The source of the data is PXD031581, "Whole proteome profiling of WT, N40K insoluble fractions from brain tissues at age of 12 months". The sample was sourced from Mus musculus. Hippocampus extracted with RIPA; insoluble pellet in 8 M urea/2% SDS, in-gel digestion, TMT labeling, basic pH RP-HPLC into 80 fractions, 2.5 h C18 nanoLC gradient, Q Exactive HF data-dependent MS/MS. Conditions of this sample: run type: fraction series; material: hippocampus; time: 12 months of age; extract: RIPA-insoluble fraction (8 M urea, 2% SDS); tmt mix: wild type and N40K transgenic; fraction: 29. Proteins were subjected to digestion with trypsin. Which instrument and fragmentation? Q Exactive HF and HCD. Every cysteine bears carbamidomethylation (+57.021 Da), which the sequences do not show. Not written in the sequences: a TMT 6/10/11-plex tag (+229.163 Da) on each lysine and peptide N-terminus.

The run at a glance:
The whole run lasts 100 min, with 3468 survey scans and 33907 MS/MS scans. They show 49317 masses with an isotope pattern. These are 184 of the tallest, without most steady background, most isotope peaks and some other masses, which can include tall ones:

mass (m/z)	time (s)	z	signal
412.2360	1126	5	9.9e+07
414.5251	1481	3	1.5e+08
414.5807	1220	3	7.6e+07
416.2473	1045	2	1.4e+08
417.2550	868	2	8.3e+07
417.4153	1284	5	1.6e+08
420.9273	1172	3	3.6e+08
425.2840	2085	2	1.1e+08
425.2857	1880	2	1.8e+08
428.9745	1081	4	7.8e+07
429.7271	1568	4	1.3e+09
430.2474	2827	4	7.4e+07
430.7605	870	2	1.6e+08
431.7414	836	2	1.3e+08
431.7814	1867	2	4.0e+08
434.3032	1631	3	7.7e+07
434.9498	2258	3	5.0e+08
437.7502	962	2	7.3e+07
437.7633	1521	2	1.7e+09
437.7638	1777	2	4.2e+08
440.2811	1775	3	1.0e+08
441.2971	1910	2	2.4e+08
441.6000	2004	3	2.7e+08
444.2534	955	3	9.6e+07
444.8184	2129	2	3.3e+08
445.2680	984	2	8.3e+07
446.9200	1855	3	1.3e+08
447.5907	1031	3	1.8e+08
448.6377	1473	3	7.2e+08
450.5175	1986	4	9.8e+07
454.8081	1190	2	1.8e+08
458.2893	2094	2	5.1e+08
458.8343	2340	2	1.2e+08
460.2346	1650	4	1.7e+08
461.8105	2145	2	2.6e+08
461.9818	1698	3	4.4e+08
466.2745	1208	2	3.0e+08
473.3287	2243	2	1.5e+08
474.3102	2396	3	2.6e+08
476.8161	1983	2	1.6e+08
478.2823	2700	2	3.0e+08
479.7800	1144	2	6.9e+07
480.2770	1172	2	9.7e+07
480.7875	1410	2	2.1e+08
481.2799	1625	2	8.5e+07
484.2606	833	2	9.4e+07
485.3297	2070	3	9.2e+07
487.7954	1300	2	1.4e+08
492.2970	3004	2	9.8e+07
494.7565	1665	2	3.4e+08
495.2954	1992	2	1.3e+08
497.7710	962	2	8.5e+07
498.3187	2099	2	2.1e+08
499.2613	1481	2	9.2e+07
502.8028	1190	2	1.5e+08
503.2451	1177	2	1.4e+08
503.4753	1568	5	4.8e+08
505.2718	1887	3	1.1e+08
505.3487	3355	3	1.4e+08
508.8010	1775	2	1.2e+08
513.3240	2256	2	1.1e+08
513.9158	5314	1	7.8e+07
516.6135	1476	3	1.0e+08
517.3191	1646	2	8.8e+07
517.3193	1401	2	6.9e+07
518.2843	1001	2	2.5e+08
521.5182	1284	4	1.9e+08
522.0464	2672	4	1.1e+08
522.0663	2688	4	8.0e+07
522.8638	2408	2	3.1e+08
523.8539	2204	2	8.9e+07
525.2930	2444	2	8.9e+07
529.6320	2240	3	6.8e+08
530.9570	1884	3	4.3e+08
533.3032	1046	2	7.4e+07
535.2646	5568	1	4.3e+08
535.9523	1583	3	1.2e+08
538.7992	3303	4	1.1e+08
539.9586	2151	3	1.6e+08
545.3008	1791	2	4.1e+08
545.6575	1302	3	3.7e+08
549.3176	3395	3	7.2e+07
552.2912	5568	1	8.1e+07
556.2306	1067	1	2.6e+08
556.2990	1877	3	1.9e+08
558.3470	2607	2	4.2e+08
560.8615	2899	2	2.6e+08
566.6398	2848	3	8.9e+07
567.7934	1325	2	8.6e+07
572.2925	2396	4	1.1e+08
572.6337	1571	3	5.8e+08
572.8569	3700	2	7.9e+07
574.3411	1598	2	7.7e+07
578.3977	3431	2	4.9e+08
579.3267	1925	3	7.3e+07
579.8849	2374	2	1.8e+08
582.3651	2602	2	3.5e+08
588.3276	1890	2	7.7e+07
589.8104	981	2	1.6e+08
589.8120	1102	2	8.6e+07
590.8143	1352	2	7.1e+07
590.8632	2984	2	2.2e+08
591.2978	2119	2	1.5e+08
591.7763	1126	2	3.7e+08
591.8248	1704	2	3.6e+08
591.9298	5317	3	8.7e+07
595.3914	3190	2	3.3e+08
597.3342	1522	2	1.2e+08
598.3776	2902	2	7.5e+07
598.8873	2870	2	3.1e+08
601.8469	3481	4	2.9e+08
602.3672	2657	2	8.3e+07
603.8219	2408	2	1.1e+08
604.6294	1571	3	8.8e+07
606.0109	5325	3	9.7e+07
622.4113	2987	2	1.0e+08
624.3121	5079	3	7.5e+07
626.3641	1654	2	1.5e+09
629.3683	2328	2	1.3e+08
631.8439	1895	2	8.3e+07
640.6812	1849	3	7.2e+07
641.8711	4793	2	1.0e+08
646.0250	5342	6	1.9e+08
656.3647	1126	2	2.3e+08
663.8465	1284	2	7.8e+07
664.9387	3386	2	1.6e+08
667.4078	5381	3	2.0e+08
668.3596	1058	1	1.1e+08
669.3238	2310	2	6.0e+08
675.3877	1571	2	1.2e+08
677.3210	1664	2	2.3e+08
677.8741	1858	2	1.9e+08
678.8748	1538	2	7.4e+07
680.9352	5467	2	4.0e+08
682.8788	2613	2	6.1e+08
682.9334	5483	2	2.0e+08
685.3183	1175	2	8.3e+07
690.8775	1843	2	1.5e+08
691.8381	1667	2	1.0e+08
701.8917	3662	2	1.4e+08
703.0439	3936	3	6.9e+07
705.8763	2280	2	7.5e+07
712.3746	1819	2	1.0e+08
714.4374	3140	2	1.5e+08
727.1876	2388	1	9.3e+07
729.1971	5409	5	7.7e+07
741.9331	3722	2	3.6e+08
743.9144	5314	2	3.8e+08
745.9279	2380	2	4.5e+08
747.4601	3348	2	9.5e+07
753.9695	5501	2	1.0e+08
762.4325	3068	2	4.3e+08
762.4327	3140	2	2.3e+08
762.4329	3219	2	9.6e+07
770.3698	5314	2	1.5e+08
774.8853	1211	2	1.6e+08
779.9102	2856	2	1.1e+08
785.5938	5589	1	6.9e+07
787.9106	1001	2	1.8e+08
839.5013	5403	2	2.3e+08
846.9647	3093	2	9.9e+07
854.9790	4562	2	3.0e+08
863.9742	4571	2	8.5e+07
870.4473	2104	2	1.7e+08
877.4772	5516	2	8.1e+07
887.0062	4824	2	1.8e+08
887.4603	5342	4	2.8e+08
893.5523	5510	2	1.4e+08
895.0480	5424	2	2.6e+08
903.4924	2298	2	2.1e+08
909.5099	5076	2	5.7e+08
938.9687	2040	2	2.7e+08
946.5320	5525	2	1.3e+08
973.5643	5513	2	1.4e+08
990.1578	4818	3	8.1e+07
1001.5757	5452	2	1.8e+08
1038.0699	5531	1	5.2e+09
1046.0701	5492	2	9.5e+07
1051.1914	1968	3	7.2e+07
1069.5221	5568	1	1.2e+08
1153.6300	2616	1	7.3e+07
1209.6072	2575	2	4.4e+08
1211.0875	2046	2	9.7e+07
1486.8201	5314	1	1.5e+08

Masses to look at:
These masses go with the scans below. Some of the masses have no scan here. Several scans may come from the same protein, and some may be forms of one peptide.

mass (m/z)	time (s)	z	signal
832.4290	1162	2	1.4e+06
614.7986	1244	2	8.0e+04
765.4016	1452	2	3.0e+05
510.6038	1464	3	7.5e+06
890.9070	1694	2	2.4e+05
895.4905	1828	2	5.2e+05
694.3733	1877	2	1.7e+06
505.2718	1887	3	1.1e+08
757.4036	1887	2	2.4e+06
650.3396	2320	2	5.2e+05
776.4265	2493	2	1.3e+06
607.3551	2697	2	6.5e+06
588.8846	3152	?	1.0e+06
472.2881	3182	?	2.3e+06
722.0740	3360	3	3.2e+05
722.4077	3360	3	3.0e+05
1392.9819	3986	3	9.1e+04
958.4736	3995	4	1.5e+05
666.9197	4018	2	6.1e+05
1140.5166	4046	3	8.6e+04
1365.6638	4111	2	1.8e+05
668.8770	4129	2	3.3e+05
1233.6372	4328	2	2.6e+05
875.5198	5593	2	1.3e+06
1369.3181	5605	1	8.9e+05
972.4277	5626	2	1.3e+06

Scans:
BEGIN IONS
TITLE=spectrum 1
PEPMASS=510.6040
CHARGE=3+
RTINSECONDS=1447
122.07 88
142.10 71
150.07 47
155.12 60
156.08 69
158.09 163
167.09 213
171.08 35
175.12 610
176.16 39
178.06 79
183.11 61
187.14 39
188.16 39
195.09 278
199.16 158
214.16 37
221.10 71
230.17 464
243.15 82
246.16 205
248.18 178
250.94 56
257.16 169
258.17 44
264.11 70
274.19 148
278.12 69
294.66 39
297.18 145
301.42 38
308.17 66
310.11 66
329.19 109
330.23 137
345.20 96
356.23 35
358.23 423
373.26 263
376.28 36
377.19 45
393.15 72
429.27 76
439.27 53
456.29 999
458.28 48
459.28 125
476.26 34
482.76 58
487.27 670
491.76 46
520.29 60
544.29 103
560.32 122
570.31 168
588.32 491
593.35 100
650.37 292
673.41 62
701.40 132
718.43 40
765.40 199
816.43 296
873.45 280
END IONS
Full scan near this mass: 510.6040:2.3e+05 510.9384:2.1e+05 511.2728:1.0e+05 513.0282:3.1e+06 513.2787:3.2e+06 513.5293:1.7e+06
What it could be:
  QETLDGHM[Oxidation]VVR, 99%
Fragment annotation:
ion	m/z
y4-CH4SO	456.29
b2	487.27
y1	175.12
b3	588.32
intact tag	230.17
b1	358.23
b5	816.43
y6-CH4SO	650.37
b6	873.45
int(GH)	195.09
y3	373.26
int(GH-CO)	167.09
parent^2	765.40
y2-NH3	257.16
b3-H2O	570.31
y1-NH3	158.09
y2	274.19
a1	330.23
b4	701.40
a2	459.28
a3	560.32
y5-CH4SO	593.35
int(DGH)	310.11
a4	673.41
y4	520.29
y3-NH3	356.23

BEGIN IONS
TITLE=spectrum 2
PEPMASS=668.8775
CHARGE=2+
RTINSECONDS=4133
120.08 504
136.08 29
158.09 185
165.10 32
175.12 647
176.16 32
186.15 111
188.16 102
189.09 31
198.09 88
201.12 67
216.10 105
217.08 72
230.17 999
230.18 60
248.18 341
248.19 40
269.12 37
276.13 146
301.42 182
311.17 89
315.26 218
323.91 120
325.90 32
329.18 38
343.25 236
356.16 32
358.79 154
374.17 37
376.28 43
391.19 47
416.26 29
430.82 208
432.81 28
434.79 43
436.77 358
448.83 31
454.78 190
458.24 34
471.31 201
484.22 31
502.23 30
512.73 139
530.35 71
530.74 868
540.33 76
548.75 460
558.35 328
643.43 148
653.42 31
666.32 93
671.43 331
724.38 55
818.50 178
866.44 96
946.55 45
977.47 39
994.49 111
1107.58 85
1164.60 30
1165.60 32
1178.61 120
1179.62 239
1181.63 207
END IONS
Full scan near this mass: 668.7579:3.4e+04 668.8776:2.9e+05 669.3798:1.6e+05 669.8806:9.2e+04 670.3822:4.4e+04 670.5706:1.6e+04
What it could be:
  LQSLFQSER, 99%
Fragment annotation:
ion	m/z
intact tag	230.17
y1	175.12
F immonium	120.08
b4	671.43
b3	558.35
b1	343.25
a1	315.26
b2	471.31
y1-NH3	158.09
b5	818.50
a4	643.43
y8	994.49
y7	866.44
y5	666.32
int(QSL-H2O)	311.17
b3-H2O	540.33
a3	530.35
y3	391.19
b6	946.55
y8-NH3	977.47
int(QSL)	329.18
y3-NH3	374.17
b4-H2O	653.42
y4-NH3	502.23

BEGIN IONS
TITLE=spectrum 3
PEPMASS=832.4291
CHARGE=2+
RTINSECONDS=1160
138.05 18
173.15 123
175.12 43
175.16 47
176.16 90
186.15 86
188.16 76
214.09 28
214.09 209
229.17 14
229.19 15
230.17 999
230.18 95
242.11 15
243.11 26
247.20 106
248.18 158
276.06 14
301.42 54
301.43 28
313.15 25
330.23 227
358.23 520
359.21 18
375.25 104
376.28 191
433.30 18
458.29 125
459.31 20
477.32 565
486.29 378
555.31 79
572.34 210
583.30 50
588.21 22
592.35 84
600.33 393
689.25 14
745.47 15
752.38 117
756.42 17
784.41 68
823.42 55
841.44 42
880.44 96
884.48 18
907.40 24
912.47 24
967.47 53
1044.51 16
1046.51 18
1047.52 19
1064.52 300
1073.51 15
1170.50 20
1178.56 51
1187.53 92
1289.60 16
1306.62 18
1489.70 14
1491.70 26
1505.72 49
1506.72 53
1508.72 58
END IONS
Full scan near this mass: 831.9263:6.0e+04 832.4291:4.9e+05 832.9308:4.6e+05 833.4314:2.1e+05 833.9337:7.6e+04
What it could be:
  QQNPSGACDTK, 99%
Fragment annotation:
ion	m/z
intact tag	230.17
y2	477.32
b1	358.23
b3	600.33
b2	486.29
y8	1064.52
a1	330.23
a3	572.34
y1	376.28
a2	458.29
y4	752.38
y6	880.44
b9	1187.53
y3	592.35
b5	784.41
y5	823.42
y7	967.47
y9	1178.56
b3-NH3	583.30
b6	841.44
int(QN)	243.11
int(PSGA)	313.15
b7	912.47
int(PSGACD)	588.21
b9-NH3	1170.50
y2-H2O	459.31
y8-H2O iso1	1047.52
a7	884.48
y8-H2O	1046.51
y10	1306.62
a5	756.42
y10-NH3	1289.60
int(PSG)	242.11
int(CD)	276.06

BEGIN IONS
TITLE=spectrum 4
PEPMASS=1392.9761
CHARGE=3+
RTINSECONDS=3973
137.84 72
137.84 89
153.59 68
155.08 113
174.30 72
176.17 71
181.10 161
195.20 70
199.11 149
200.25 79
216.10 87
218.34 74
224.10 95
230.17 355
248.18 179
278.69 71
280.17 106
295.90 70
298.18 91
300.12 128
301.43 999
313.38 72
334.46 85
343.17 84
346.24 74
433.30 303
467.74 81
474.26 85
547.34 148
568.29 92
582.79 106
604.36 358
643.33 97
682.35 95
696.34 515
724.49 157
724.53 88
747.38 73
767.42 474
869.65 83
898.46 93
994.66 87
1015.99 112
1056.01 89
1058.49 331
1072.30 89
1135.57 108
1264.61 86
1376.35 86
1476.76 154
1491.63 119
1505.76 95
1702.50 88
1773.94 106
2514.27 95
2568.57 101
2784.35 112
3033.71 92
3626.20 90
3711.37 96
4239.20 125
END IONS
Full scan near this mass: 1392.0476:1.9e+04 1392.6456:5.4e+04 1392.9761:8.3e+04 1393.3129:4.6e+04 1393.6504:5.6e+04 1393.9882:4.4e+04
What it could be:
  RCSETGGSVVELPTVSQEPSGPSDSETDCMYGNGK via the M+1 peak, 45%
  RCSETGGSVVELPTVSQ[Deamidated]EPSGPSDSETDCMYGNGK, 15%
  something else, 40%
A deamidated peptide is hard to tell from a heavier isotope of the unmodified one.
Fragment annotation for the leading candidate:
ion	m/z
b11^2	696.34
y5	767.42
y4	604.36
intact tag	230.17
y7	1058.49
y2	433.30
y3	547.34
int(PSD)	300.12
int(PTV-H2O)	280.17
y6	898.46
int(PTV)	298.18
int(TGG)	216.10

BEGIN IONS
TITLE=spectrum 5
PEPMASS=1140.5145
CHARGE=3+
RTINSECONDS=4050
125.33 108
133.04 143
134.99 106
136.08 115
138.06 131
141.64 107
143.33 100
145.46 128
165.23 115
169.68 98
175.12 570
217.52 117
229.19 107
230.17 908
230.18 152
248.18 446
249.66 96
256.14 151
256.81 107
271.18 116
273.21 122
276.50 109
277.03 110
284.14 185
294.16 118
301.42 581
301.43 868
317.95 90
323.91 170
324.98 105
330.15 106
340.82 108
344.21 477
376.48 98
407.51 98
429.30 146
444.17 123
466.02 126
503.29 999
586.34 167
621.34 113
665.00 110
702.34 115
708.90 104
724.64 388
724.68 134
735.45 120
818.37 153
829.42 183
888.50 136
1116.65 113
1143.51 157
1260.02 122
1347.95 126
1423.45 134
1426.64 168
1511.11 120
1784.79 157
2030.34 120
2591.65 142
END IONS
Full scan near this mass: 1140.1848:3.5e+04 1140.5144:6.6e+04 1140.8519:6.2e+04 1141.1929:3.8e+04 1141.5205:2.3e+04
What it could be:
  NLEENYCRNPDGETAPWCYTTDSQLR via the M+1 peak, 45%
  NLEENYCRN[Deamidated]PDGETAPWCYTTDSQLR, 40%
A deamidated peptide is hard to tell from a heavier isotope of the unmodified one.
Fragment annotation for the leading candidate:
ion	m/z
y4	503.29
intact tag	230.17
y1	175.12
b1	344.21
b5	829.42
y11	1426.64
b3	586.34
y9	1143.51
y15	1784.79
a2	429.30
C(cam) immonium	133.04
int(PWC)	444.17
y2-NH3	271.18
Y immonium	136.08
y6-NH3	702.34

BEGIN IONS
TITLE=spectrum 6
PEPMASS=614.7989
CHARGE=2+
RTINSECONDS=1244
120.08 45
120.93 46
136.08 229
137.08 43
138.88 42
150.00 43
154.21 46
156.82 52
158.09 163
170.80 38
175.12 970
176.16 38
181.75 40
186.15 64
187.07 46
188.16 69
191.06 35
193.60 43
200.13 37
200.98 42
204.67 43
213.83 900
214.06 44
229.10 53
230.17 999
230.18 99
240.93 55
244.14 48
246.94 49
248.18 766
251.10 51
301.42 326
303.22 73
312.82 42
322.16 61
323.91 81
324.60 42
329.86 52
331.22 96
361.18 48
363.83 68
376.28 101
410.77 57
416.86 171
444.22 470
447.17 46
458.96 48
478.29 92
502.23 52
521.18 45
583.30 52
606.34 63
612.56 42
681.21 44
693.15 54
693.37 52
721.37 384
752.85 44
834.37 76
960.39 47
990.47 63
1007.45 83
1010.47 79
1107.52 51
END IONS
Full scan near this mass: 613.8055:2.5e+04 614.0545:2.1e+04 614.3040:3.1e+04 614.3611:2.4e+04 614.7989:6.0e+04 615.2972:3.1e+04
What it could be:
  TFQDM[Oxidation]ADR, 98%
Fragment annotation:
ion	m/z
intact tag	230.17
y1	175.12
y4-CH4SO	444.22
b4	721.37
y1-NH3	158.09
b1	331.22
b2	478.29
y7-CH4SO	834.37
a1	303.22
b3	606.34
b7-CH4SO	990.47
a4	693.37
y3	361.18
F immonium	120.08

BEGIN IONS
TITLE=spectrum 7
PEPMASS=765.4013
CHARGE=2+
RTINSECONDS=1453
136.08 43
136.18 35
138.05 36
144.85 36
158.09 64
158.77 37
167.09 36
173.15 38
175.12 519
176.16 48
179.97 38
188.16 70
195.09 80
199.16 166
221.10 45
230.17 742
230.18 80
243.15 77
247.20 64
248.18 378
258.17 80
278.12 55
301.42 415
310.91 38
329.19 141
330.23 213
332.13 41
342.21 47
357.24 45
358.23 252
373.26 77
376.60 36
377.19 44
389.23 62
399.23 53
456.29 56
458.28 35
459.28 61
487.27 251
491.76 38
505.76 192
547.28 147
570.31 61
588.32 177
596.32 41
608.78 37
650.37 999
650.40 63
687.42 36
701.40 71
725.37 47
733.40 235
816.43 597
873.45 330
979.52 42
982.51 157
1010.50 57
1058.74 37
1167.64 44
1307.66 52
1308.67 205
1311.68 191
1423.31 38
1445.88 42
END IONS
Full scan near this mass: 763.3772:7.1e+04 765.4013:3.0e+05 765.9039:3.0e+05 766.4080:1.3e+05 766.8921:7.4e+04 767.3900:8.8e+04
Same neutral mass as scan 1, at another charge and at about the same time. Recurring here: that scan's b1, b2, b3, b4, b5, b6, y1 and y3.
What it could be:
  QETLDGHM[Oxidation]VVR, 99%
Fragment annotation:
ion	m/z
y6-CH4SO	650.37
intact tag	230.17
b5	816.43
y1	175.12
b6	873.45
b1	358.23
b2	487.27
parent-CH4SO^2	733.40
a1	330.23
b7^2	505.76
b3	588.32
a7	982.51
y3	373.26
b4	701.40
y1-NH3	158.09
a2	459.28
b3-H2O	570.31
b7	1010.50
y4-CH4SO	456.29

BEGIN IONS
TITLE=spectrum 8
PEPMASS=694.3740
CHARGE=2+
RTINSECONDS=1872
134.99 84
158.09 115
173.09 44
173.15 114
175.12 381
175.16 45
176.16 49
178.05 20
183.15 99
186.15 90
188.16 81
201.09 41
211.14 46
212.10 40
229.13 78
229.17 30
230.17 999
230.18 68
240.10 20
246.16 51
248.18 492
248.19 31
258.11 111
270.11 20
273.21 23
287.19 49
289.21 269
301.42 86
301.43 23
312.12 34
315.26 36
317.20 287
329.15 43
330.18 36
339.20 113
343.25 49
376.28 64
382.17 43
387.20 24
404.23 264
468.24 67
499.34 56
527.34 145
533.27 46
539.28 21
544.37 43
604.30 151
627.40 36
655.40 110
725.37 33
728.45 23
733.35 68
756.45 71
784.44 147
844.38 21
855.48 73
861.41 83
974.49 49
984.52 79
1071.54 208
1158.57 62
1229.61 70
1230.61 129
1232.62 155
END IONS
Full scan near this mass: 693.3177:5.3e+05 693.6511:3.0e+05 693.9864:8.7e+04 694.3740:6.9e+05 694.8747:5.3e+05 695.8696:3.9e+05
What it could be:
  SPLQEAEGTAR, 99%
Fragment annotation:
ion	m/z
intact tag	230.17
y1	175.12
b1	317.20
a1	289.21
y4	404.23
y10	1071.54
y6	604.30
b5	784.44
b3	527.34
y1-NH3	158.09
int(PLQ)	339.20
int(QE)	258.11
b4	655.40
int(PL-CO)	183.15
y8	861.41
b7	984.52
y2-NH3	229.13
b6	855.48
a5	756.45
y7	733.35
int(PLQE)	468.24
a3	499.34
y2	246.16
y9	974.49
y5	533.27
int(PL)	211.14
int(TA)	173.09
int(QEA)	329.15
int(EA)	201.09
y3-NH3	330.18
a4	627.40
y4-NH3	387.20
int(PLQEA)	539.28
y8-NH3	844.38
int(QE-H2O)	240.10

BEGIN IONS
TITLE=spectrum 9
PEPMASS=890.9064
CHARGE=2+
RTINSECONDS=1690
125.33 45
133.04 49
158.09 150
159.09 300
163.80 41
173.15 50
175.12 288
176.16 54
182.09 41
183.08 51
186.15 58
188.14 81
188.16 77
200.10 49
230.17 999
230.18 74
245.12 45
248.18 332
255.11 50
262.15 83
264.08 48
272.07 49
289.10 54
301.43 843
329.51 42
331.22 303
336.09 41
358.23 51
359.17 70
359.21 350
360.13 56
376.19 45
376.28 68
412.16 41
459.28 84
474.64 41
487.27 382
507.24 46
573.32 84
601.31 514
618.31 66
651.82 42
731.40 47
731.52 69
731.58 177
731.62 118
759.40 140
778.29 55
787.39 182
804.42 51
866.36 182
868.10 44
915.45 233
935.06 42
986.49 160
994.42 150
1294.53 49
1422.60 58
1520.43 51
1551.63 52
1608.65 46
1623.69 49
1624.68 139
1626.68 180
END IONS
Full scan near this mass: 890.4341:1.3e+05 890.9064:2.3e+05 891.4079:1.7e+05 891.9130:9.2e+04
What it could be:
  EQNWQAQCMNSR, 99%
Fragment annotation:
ion	m/z
intact tag	230.17
b3	601.31
b2	487.27
b1	359.21
a1	331.22
W immonium	159.09
y1	175.12
b5	915.45
y7	866.36
b4	787.39
b6	986.49
y1-NH3	158.09
y8	994.42
a4	759.40
a3	573.32
a2	459.28
y2	262.15
y3-NH3	359.17
y11	1422.60
int(AQC)	360.13
y6-NH3	778.29
int(QC)	289.10
C(cam) immonium	133.04
y10	1294.53
int(QA)	200.10
y4	507.24
y2-NH3	245.12
y3	376.19

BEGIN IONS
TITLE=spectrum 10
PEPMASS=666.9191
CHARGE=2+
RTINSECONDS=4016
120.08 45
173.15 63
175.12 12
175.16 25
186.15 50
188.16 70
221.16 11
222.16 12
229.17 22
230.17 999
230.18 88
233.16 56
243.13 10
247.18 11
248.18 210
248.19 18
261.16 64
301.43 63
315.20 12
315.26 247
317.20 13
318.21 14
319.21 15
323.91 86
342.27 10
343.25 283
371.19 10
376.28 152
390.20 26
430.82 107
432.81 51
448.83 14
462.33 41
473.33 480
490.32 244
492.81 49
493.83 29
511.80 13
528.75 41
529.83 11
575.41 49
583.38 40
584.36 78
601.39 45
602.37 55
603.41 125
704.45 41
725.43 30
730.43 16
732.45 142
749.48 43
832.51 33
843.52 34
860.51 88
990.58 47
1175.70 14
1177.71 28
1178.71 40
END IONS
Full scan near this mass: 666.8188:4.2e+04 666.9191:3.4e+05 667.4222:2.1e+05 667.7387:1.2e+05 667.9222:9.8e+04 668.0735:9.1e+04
What it could be:
  IFLEQPK, 99%
Fragment annotation:
ion	m/z
intact tag	230.17
y2	473.33
b1	343.25
a1	315.26
b2	490.32
y1	376.28
b4	732.45
b3	603.41
b5	860.51
y3-NH3	584.36
int(FL)	261.16
int(FL-CO)	233.16
a3	575.41
y6	990.58
F immonium	120.08
y3	601.39
a4	704.45
a2	462.33
y3-H2O	583.38
y5	843.52
a5	832.51
int(FLE)	390.20
y4	730.43
int(LE)	243.13
int(LEQ)	371.19

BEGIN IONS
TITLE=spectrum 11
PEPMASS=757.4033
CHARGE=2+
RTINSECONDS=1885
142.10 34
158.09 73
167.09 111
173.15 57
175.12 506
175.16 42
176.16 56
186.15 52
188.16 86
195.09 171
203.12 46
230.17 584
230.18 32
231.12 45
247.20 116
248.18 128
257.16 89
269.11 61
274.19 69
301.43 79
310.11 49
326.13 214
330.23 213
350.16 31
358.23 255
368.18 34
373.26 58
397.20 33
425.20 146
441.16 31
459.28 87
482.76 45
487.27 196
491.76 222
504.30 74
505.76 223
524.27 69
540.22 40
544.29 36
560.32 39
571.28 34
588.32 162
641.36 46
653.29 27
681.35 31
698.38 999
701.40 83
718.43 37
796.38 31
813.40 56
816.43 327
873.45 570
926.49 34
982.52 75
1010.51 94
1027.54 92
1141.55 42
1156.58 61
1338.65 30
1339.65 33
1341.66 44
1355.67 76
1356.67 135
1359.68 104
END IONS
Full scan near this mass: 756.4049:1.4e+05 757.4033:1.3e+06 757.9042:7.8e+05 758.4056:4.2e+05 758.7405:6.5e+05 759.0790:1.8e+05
Against scan 7, the neutral mass is about 16.00 Da lighter. Recurring here: that scan's b3, b4, b5, b6, b7, b7^2, y1 and y3.
What it could be:
  QETLDGHMVVR, 99%
Fragment annotation:
ion	m/z
y6	698.38
intact tag	230.17
b6	873.45
y1	175.12
b5	816.43
b1	358.23
b7^2	505.76
int(GHM)	326.13
a1	330.23
b2	487.27
int(GH)	195.09
b3	588.32
int(GHMV)	425.20
int(GH-CO)	167.09
b7	1010.51
y9	1027.54
y2-NH3	257.16
a2	459.28
b4	701.40
a7	982.52
y4	504.30
y1-NH3	158.09
y2	274.19
int(HM)	269.11
y10	1156.58
y3	373.26
y7	813.40
int(DGH)	310.11
y5	641.36
int(MV-CO)	203.12
int(MV)	231.12
b8	1141.55
a3	560.32
b8^2	571.28
int(HMV)	368.18
y8	926.49
y7-NH3	796.38
y6-NH3	681.35
int(DGHM)	441.16

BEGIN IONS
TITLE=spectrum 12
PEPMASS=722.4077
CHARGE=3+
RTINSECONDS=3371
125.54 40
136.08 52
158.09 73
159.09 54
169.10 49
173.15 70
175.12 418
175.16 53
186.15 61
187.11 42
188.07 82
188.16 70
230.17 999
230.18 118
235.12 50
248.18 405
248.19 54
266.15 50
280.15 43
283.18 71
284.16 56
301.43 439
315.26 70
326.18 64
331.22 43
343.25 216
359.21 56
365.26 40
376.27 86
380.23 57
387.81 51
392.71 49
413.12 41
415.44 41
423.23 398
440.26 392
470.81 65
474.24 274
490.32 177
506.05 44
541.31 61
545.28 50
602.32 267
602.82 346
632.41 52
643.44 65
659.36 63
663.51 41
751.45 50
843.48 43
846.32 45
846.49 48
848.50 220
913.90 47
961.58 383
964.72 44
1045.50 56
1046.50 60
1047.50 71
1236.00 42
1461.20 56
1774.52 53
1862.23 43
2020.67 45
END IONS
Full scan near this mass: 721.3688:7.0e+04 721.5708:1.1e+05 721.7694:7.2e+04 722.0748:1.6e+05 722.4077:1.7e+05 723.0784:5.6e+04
What it could be:
  EDAGKEDLPPLTPPAR via the M+1 peak, 99%
Fragment annotation:
ion	m/z
intact tag	230.17
y1	175.12
y4-NH3	423.23
y4	440.26
y9	961.58
b7^2 iso1	602.82
b2	474.24
b7^2	602.32
y8	848.50
y1-NH3	158.09
y3-NH3	326.18
int(GKED)	659.36
y5	541.31
b1	359.21
b3	545.28
int(PPA)	266.15
y7	751.45
a1	331.22

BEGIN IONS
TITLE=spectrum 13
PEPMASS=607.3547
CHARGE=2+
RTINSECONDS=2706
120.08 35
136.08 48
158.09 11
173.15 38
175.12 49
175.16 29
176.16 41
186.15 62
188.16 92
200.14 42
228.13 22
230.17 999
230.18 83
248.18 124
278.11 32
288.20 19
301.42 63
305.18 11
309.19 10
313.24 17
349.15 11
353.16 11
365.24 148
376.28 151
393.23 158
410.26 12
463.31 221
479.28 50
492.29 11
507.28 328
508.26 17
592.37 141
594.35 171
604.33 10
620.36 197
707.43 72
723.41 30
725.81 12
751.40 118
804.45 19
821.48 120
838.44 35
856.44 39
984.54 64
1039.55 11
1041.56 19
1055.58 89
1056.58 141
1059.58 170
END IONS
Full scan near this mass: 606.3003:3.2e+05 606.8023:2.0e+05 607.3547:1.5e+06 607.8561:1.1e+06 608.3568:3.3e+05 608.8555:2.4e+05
What it could be:
  AVGM[Oxidation]FSK, 30%
  AGM[Oxidation]FVSK, 5%
  something else, 65%
More than one sequence is compatible with the scan.
Fragment annotation for the leading candidate:
ion	m/z
intact tag	230.17
y2	463.31
y1	376.28
y3-H2O	592.37
b5	751.40
F immonium	120.08
b6	838.44
a5	723.41
b4	604.33

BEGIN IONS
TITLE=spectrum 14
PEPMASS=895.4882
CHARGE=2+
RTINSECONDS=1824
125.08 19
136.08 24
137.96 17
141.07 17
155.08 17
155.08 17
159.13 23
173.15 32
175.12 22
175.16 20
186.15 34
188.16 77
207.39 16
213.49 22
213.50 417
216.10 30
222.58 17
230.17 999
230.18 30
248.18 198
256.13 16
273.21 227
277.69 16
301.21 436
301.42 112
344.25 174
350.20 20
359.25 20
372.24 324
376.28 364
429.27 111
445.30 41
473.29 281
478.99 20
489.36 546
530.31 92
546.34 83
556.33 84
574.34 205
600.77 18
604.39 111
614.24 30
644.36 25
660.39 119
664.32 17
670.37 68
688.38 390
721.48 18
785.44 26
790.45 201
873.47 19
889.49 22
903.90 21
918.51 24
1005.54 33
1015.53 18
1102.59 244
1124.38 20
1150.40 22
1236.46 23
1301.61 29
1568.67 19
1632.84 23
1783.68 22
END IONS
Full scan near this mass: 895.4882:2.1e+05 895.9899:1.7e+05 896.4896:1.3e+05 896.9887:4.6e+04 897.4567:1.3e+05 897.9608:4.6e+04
What it could be:
  AATTNPSQGEDLK, 99%
Fragment annotation:
ion	m/z
intact tag	230.17
y2	489.36
b1	301.21
b5	688.38
y1	376.28
b2	372.24
b3	473.29
y8	1102.59
a1	273.21
b4	574.34
y5	790.45
a2	344.25
a5	660.39
y3	604.39
b4-H2O	556.33
a4	546.34
b5-H2O	670.37
a3	445.30
y7	1005.54
int(TN)	216.10
int(PSQGED)	614.24
b11	1301.61
b6	785.44
y6	918.51
y1-NH3	359.25

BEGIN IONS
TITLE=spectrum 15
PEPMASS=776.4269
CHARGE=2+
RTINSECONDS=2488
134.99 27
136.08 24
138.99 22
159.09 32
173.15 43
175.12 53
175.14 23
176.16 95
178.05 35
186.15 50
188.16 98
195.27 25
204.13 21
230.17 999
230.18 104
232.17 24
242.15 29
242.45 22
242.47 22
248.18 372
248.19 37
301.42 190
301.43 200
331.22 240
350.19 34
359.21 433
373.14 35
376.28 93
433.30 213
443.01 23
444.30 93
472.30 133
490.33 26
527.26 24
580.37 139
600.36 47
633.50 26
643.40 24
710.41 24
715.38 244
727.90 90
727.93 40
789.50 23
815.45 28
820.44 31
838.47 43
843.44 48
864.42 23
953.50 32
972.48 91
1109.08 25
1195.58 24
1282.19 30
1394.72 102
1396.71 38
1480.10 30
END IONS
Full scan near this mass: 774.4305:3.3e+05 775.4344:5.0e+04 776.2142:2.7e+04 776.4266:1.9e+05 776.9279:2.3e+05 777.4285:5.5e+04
What it could be:
  ELQDQEFGK, 99%
Fragment annotation:
ion	m/z
intact tag	230.17
b1	359.21
b4	715.38
a1	331.22
y2	433.30
y3	580.37
b2	472.30
y1	376.28
a2	444.30
b6	972.48
b5	843.44
b3	600.36
int(DQE)	373.14
y5-NH3	820.44
a5	815.45

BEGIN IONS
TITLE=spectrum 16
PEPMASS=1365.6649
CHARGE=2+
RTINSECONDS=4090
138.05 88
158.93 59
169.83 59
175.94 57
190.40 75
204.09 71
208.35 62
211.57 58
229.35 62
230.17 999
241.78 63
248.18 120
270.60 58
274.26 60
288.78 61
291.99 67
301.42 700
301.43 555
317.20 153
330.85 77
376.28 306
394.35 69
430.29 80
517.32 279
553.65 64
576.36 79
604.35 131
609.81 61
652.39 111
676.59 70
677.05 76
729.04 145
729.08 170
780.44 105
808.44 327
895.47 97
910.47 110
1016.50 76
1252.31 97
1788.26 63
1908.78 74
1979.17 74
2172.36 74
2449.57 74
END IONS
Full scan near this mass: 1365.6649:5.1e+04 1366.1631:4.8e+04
What it could be:
  SLSSGFSPEEAQQQDEEFEK, 90%
Fragment annotation:
ion	m/z
intact tag	230.17
b6	808.44
y1	376.28
b3	517.32
b1	317.20
b4	604.35
y3	652.39
y5	910.47
a6	780.44
b7	895.47
b2	430.29
a4	576.36

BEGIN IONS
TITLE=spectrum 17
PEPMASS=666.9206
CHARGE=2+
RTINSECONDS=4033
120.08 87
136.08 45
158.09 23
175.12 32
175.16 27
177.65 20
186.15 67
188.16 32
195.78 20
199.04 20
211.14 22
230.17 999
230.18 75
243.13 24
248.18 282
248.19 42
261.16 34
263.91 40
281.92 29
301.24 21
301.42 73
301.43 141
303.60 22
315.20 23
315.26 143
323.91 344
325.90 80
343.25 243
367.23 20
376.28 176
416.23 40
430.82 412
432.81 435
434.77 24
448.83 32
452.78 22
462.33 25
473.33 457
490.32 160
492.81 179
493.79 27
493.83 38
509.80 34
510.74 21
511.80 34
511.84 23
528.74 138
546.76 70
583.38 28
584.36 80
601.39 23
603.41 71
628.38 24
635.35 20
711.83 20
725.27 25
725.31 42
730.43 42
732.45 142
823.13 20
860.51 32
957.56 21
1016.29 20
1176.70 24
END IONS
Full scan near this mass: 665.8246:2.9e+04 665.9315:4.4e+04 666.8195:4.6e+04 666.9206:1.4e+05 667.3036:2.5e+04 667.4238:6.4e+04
Same precursor as scan 10 and at about the same time. The peaks in common include that scan's b2, b3, b4, b5, y1, y2, y3 and y4.
What it could be:
  IFLEQPK, 99%
Fragment annotation:
ion	m/z
intact tag	230.17
y2	473.33
b1	343.25
y1	376.28
b2	490.32
a1	315.26
b4	732.45
F immonium	120.08
y3-NH3	584.36
b3	603.41
y4	730.43
b5	860.51
y3-H2O	583.38
a2	462.33
y3	601.39
b6	957.56

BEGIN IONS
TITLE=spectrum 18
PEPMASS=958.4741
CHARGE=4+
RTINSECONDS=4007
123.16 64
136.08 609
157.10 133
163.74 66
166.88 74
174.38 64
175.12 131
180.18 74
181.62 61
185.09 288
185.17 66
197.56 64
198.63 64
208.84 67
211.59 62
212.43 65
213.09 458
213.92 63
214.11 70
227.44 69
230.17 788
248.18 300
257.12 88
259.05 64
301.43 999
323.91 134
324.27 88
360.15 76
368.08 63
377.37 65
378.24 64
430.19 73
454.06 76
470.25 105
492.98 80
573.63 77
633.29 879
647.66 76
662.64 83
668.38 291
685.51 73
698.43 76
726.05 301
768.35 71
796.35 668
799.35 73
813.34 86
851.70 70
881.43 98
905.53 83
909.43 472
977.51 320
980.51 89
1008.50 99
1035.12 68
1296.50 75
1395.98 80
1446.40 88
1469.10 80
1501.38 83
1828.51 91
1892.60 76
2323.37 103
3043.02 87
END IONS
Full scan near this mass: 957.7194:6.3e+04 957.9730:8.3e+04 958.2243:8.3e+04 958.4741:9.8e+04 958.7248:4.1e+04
What it could be:
  CQDYIVADPSPDFPDQQQCKPPDVVGHTR via the M+3 peak, 85%
  something else, 15%
Fragment annotation:
ion	m/z
b3	633.29
intact tag	230.17
b4	796.35
Y immonium	136.08
b5	909.43
y9	977.51
y6	668.38
y1	175.12
y4	470.25
b6	1008.50
a5	881.43
a6	980.51
int(PDF)	360.15
a4	768.35

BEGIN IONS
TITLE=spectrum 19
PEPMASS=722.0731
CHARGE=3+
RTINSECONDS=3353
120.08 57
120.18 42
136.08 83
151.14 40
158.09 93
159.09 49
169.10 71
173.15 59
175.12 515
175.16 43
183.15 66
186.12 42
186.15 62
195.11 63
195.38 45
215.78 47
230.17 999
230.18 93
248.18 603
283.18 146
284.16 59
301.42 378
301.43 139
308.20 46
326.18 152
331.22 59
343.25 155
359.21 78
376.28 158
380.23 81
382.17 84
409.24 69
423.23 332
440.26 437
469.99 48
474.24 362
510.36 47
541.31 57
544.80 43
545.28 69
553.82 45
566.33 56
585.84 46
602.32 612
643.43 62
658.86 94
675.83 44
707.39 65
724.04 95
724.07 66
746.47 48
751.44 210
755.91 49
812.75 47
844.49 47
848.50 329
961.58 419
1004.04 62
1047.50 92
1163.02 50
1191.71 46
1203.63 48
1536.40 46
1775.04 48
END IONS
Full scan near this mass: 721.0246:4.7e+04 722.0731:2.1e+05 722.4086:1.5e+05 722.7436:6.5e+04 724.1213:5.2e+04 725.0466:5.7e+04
What it could be:
  EDAGKEDLPPLTPPAR, 99%
Fragment annotation:
ion	m/z
intact tag	230.17
b7^2	602.32
y1	175.12
y4	440.26
y9	961.58
b2	474.24
y4-NH3	423.23
y8	848.50
y7	751.44
y3-NH3	326.18
b8^2	658.86
y1-NH3	158.09
b1	359.21
int(PA)	169.10
b3	545.28
int(PPLT)	409.24
b9^2	707.39
int(PP)	195.11
a1	331.22
y5	541.31
b10^2	755.91
b7	1203.63
int(LPP)	308.20
b6^2	544.80

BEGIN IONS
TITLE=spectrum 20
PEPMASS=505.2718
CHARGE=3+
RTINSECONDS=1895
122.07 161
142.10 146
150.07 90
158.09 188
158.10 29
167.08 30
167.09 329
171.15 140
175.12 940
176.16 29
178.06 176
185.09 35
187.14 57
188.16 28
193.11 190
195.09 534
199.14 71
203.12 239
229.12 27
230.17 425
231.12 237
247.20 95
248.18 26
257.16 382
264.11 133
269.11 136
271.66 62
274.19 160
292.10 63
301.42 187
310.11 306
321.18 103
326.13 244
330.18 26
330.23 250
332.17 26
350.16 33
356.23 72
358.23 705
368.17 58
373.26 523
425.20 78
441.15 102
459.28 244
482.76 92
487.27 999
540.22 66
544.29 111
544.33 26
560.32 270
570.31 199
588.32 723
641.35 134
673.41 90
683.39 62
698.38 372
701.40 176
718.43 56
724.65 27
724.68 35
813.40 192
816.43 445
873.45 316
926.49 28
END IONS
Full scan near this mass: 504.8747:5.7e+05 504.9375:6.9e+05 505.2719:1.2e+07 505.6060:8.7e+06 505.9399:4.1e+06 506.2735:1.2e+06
The same neutral mass as scan 11, at another charge and at about the same time. Recurring here: scan 11's b6, y1, y2, y3, y5, y6, y7 and y8.
What it could be:
  QETLDGHMVVR, 99%
Fragment annotation:
ion	m/z
b2	487.27
y1	175.12
b3	588.32
b1	358.23
int(GH)	195.09
y3	373.26
b5	816.43
intact tag	230.17
y2-NH3	257.16
y6	698.38
int(GH-CO)	167.09
b6	873.45
int(DGH)	310.11
a3	560.32
a1	330.23
a2	459.28
int(GHM)	326.13
int(MV-CO)	203.12
int(MV)	231.12
b3-H2O	570.31
y7	813.40
y1-NH3	158.09
b4	701.40
y2	274.19
int(VV-CO)	171.15
int(HM)	269.11
y5	641.35
y5^2	321.18
int(DGHM)	441.15
a4	673.41
int(GHMV)	425.20
y3-NH3	356.23
int(VV)	199.14
b4-H2O	683.39
int(HMV)	368.17
y8	926.49
int(LD)	229.12
int(MVV)	330.18

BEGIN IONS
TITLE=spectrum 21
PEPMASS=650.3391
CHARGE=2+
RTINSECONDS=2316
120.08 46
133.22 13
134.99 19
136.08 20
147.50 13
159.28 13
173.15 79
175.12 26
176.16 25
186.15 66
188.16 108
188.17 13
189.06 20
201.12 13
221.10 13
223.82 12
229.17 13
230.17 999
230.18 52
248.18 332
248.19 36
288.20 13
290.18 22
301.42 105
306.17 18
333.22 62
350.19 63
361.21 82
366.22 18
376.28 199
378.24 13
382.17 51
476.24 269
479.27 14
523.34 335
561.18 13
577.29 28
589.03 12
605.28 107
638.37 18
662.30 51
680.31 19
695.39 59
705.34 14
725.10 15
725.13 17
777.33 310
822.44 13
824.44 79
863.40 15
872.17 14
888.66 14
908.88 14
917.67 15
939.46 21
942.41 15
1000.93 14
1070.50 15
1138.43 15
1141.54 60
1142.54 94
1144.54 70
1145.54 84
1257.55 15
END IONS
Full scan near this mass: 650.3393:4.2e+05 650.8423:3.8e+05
What it could be:
  MDEGN[Deamidated]FK, 99%
Fragment annotation:
ion	m/z
intact tag	230.17
y2	523.34
b5	777.33
b2	476.24
y1	376.28
b3	605.28
b1	361.21
y5	824.44
a1	333.22
y4	695.39
b4	662.30
F immonium	120.08
a3	577.29
y6	939.46
y3	638.37

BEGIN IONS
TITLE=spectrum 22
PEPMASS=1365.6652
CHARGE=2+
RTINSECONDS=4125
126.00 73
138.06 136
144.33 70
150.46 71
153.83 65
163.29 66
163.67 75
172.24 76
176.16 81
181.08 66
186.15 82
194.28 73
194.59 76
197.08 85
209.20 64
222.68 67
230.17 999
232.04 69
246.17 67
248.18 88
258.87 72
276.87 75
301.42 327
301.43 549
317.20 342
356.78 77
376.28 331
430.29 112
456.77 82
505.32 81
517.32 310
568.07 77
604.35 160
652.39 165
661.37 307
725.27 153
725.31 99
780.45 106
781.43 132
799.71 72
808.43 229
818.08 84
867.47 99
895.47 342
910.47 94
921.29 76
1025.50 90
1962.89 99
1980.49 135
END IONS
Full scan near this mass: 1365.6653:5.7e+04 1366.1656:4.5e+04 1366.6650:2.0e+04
Same precursor as scan 16. The peaks in common include scan 16's b2, b3, b4, b6, b7, y1, y3 and y5.
What it could be:
  SLSSGFSPEEAQQQDEEFEK, 99%
Fragment annotation:
ion	m/z
intact tag	230.17
b1	317.20
b7	895.47
y1	376.28
b3	517.32
b5	661.37
b6	808.43
y3	652.39
b4	604.35
y4	781.43
b2	430.29
a6	780.45
a7	867.47
y5	910.47
y6	1025.50
y2	505.32

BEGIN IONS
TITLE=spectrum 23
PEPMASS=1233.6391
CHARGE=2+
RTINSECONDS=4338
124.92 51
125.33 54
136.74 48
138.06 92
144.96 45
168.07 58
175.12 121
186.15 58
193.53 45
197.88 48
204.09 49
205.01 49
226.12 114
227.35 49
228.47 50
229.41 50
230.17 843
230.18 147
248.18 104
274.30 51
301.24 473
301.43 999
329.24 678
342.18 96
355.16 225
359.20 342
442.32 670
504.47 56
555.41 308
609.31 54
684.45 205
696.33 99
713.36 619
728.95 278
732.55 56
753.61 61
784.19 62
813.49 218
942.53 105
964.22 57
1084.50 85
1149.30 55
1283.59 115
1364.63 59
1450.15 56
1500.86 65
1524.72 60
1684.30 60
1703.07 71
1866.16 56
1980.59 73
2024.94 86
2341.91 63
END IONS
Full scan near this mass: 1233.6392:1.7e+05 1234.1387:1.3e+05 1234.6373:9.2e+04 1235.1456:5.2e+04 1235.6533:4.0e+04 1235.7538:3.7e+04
What it could be:
  VLLEEEGLAAGAGQGEPQEPSR, 99%
Fragment annotation:
ion	m/z
intact tag	230.17
b1	329.24
b2	442.32
y6	713.36
a1	301.24
y3	359.20
b3	555.41
int(EPQ)	355.16
b5	813.49
b4	684.45
y1	175.12
y13	1283.59
int(PQ)	226.12
b6	942.53
y6-NH3	696.33
y3-NH3	342.18
y20	2024.94
y10	1084.50

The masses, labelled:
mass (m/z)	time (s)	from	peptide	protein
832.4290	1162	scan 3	QQNPSGACDTK	Alms1
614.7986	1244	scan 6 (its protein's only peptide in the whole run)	TFQDM[Oxidation]ADR	Exoc4 (rests on one peptide)
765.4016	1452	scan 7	QETLDGHM[Oxidation]VVR	a variant or close relative of Ncam1
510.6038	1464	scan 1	QETLDGHM[Oxidation]VVR	a variant or close relative of Ncam1
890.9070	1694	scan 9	EQNWQAQCMNSR	Alms1
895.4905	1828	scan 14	AATTNPSQGEDLK	Ncam1
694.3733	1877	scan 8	SPLQEAEGTAR	Alms1
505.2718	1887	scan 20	QETLDGHMVVR	a variant or close relative of Ncam1
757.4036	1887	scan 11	QETLDGHMVVR	a variant or close relative of Ncam1
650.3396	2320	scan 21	MDEGN[Deamidated]FK	Ncam1
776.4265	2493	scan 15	ELQDQEFGK	Tnks1bp1
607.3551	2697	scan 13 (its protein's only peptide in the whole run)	AVGM[Oxidation]FSK (only a guess)	Dnah11, if the peptide is right (rests on one peptide)
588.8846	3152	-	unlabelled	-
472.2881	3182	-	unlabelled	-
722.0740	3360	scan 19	EDAGKEDLPPLTPPAR	Tnks1bp1
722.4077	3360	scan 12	EDAGKEDLPPLTPPAR via the M+1 peak	Tnks1bp1
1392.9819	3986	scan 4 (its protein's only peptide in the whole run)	RCSETGGSVVELPTVSQEPSGPSDSETDCMYGNGK via the M+1 peak (only a guess)	Plg, if the peptide is right (rests on one peptide)
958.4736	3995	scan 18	CQDYIVADPSPDFPDQQQCKPPDVVGHTR via the M+3 peak	Alms1
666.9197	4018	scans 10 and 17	IFLEQPK	Alms1
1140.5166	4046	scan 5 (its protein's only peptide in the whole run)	NLEENYCRNPDGETAPWCYTTDSQLR via the M+1 peak (uncertain)	Plg (rests on one peptide)
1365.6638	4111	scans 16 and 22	SLSSGFSPEEAQQQDEEFEK	Tnks1bp1
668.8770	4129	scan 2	LQSLFQSER	Alms1
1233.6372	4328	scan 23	VLLEEEGLAAGAGQGEPQEPSR	Tnks1bp1
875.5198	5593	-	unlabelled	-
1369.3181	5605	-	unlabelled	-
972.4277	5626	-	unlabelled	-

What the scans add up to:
- Scans 1, 7, 11, 14, 20 and 21: 3 peptides of Neural cell adhesion molecule 1 (Ncam1, P13595) or of its close relatives.
- Scans 2, 3, 8, 9, 10, 17 and 18: 6 peptides of Centrosome-associated protein ALMS1 (Alms1, Q8K4E0). These scans cover residues 1520-1530, 2059-2065, 2089-2117, 2706-2716, 3096-3107 and 3161-3169 of its 3251 residues.
- Scans 12, 15, 16, 19, 22 and 23: 4 peptides of 182 kDa tankyrase-1-binding protein (Tnks1bp1, P58871). These scans cover residues 120-135, 855-863, 974-993 and 1470-1491 of its 1720 residues.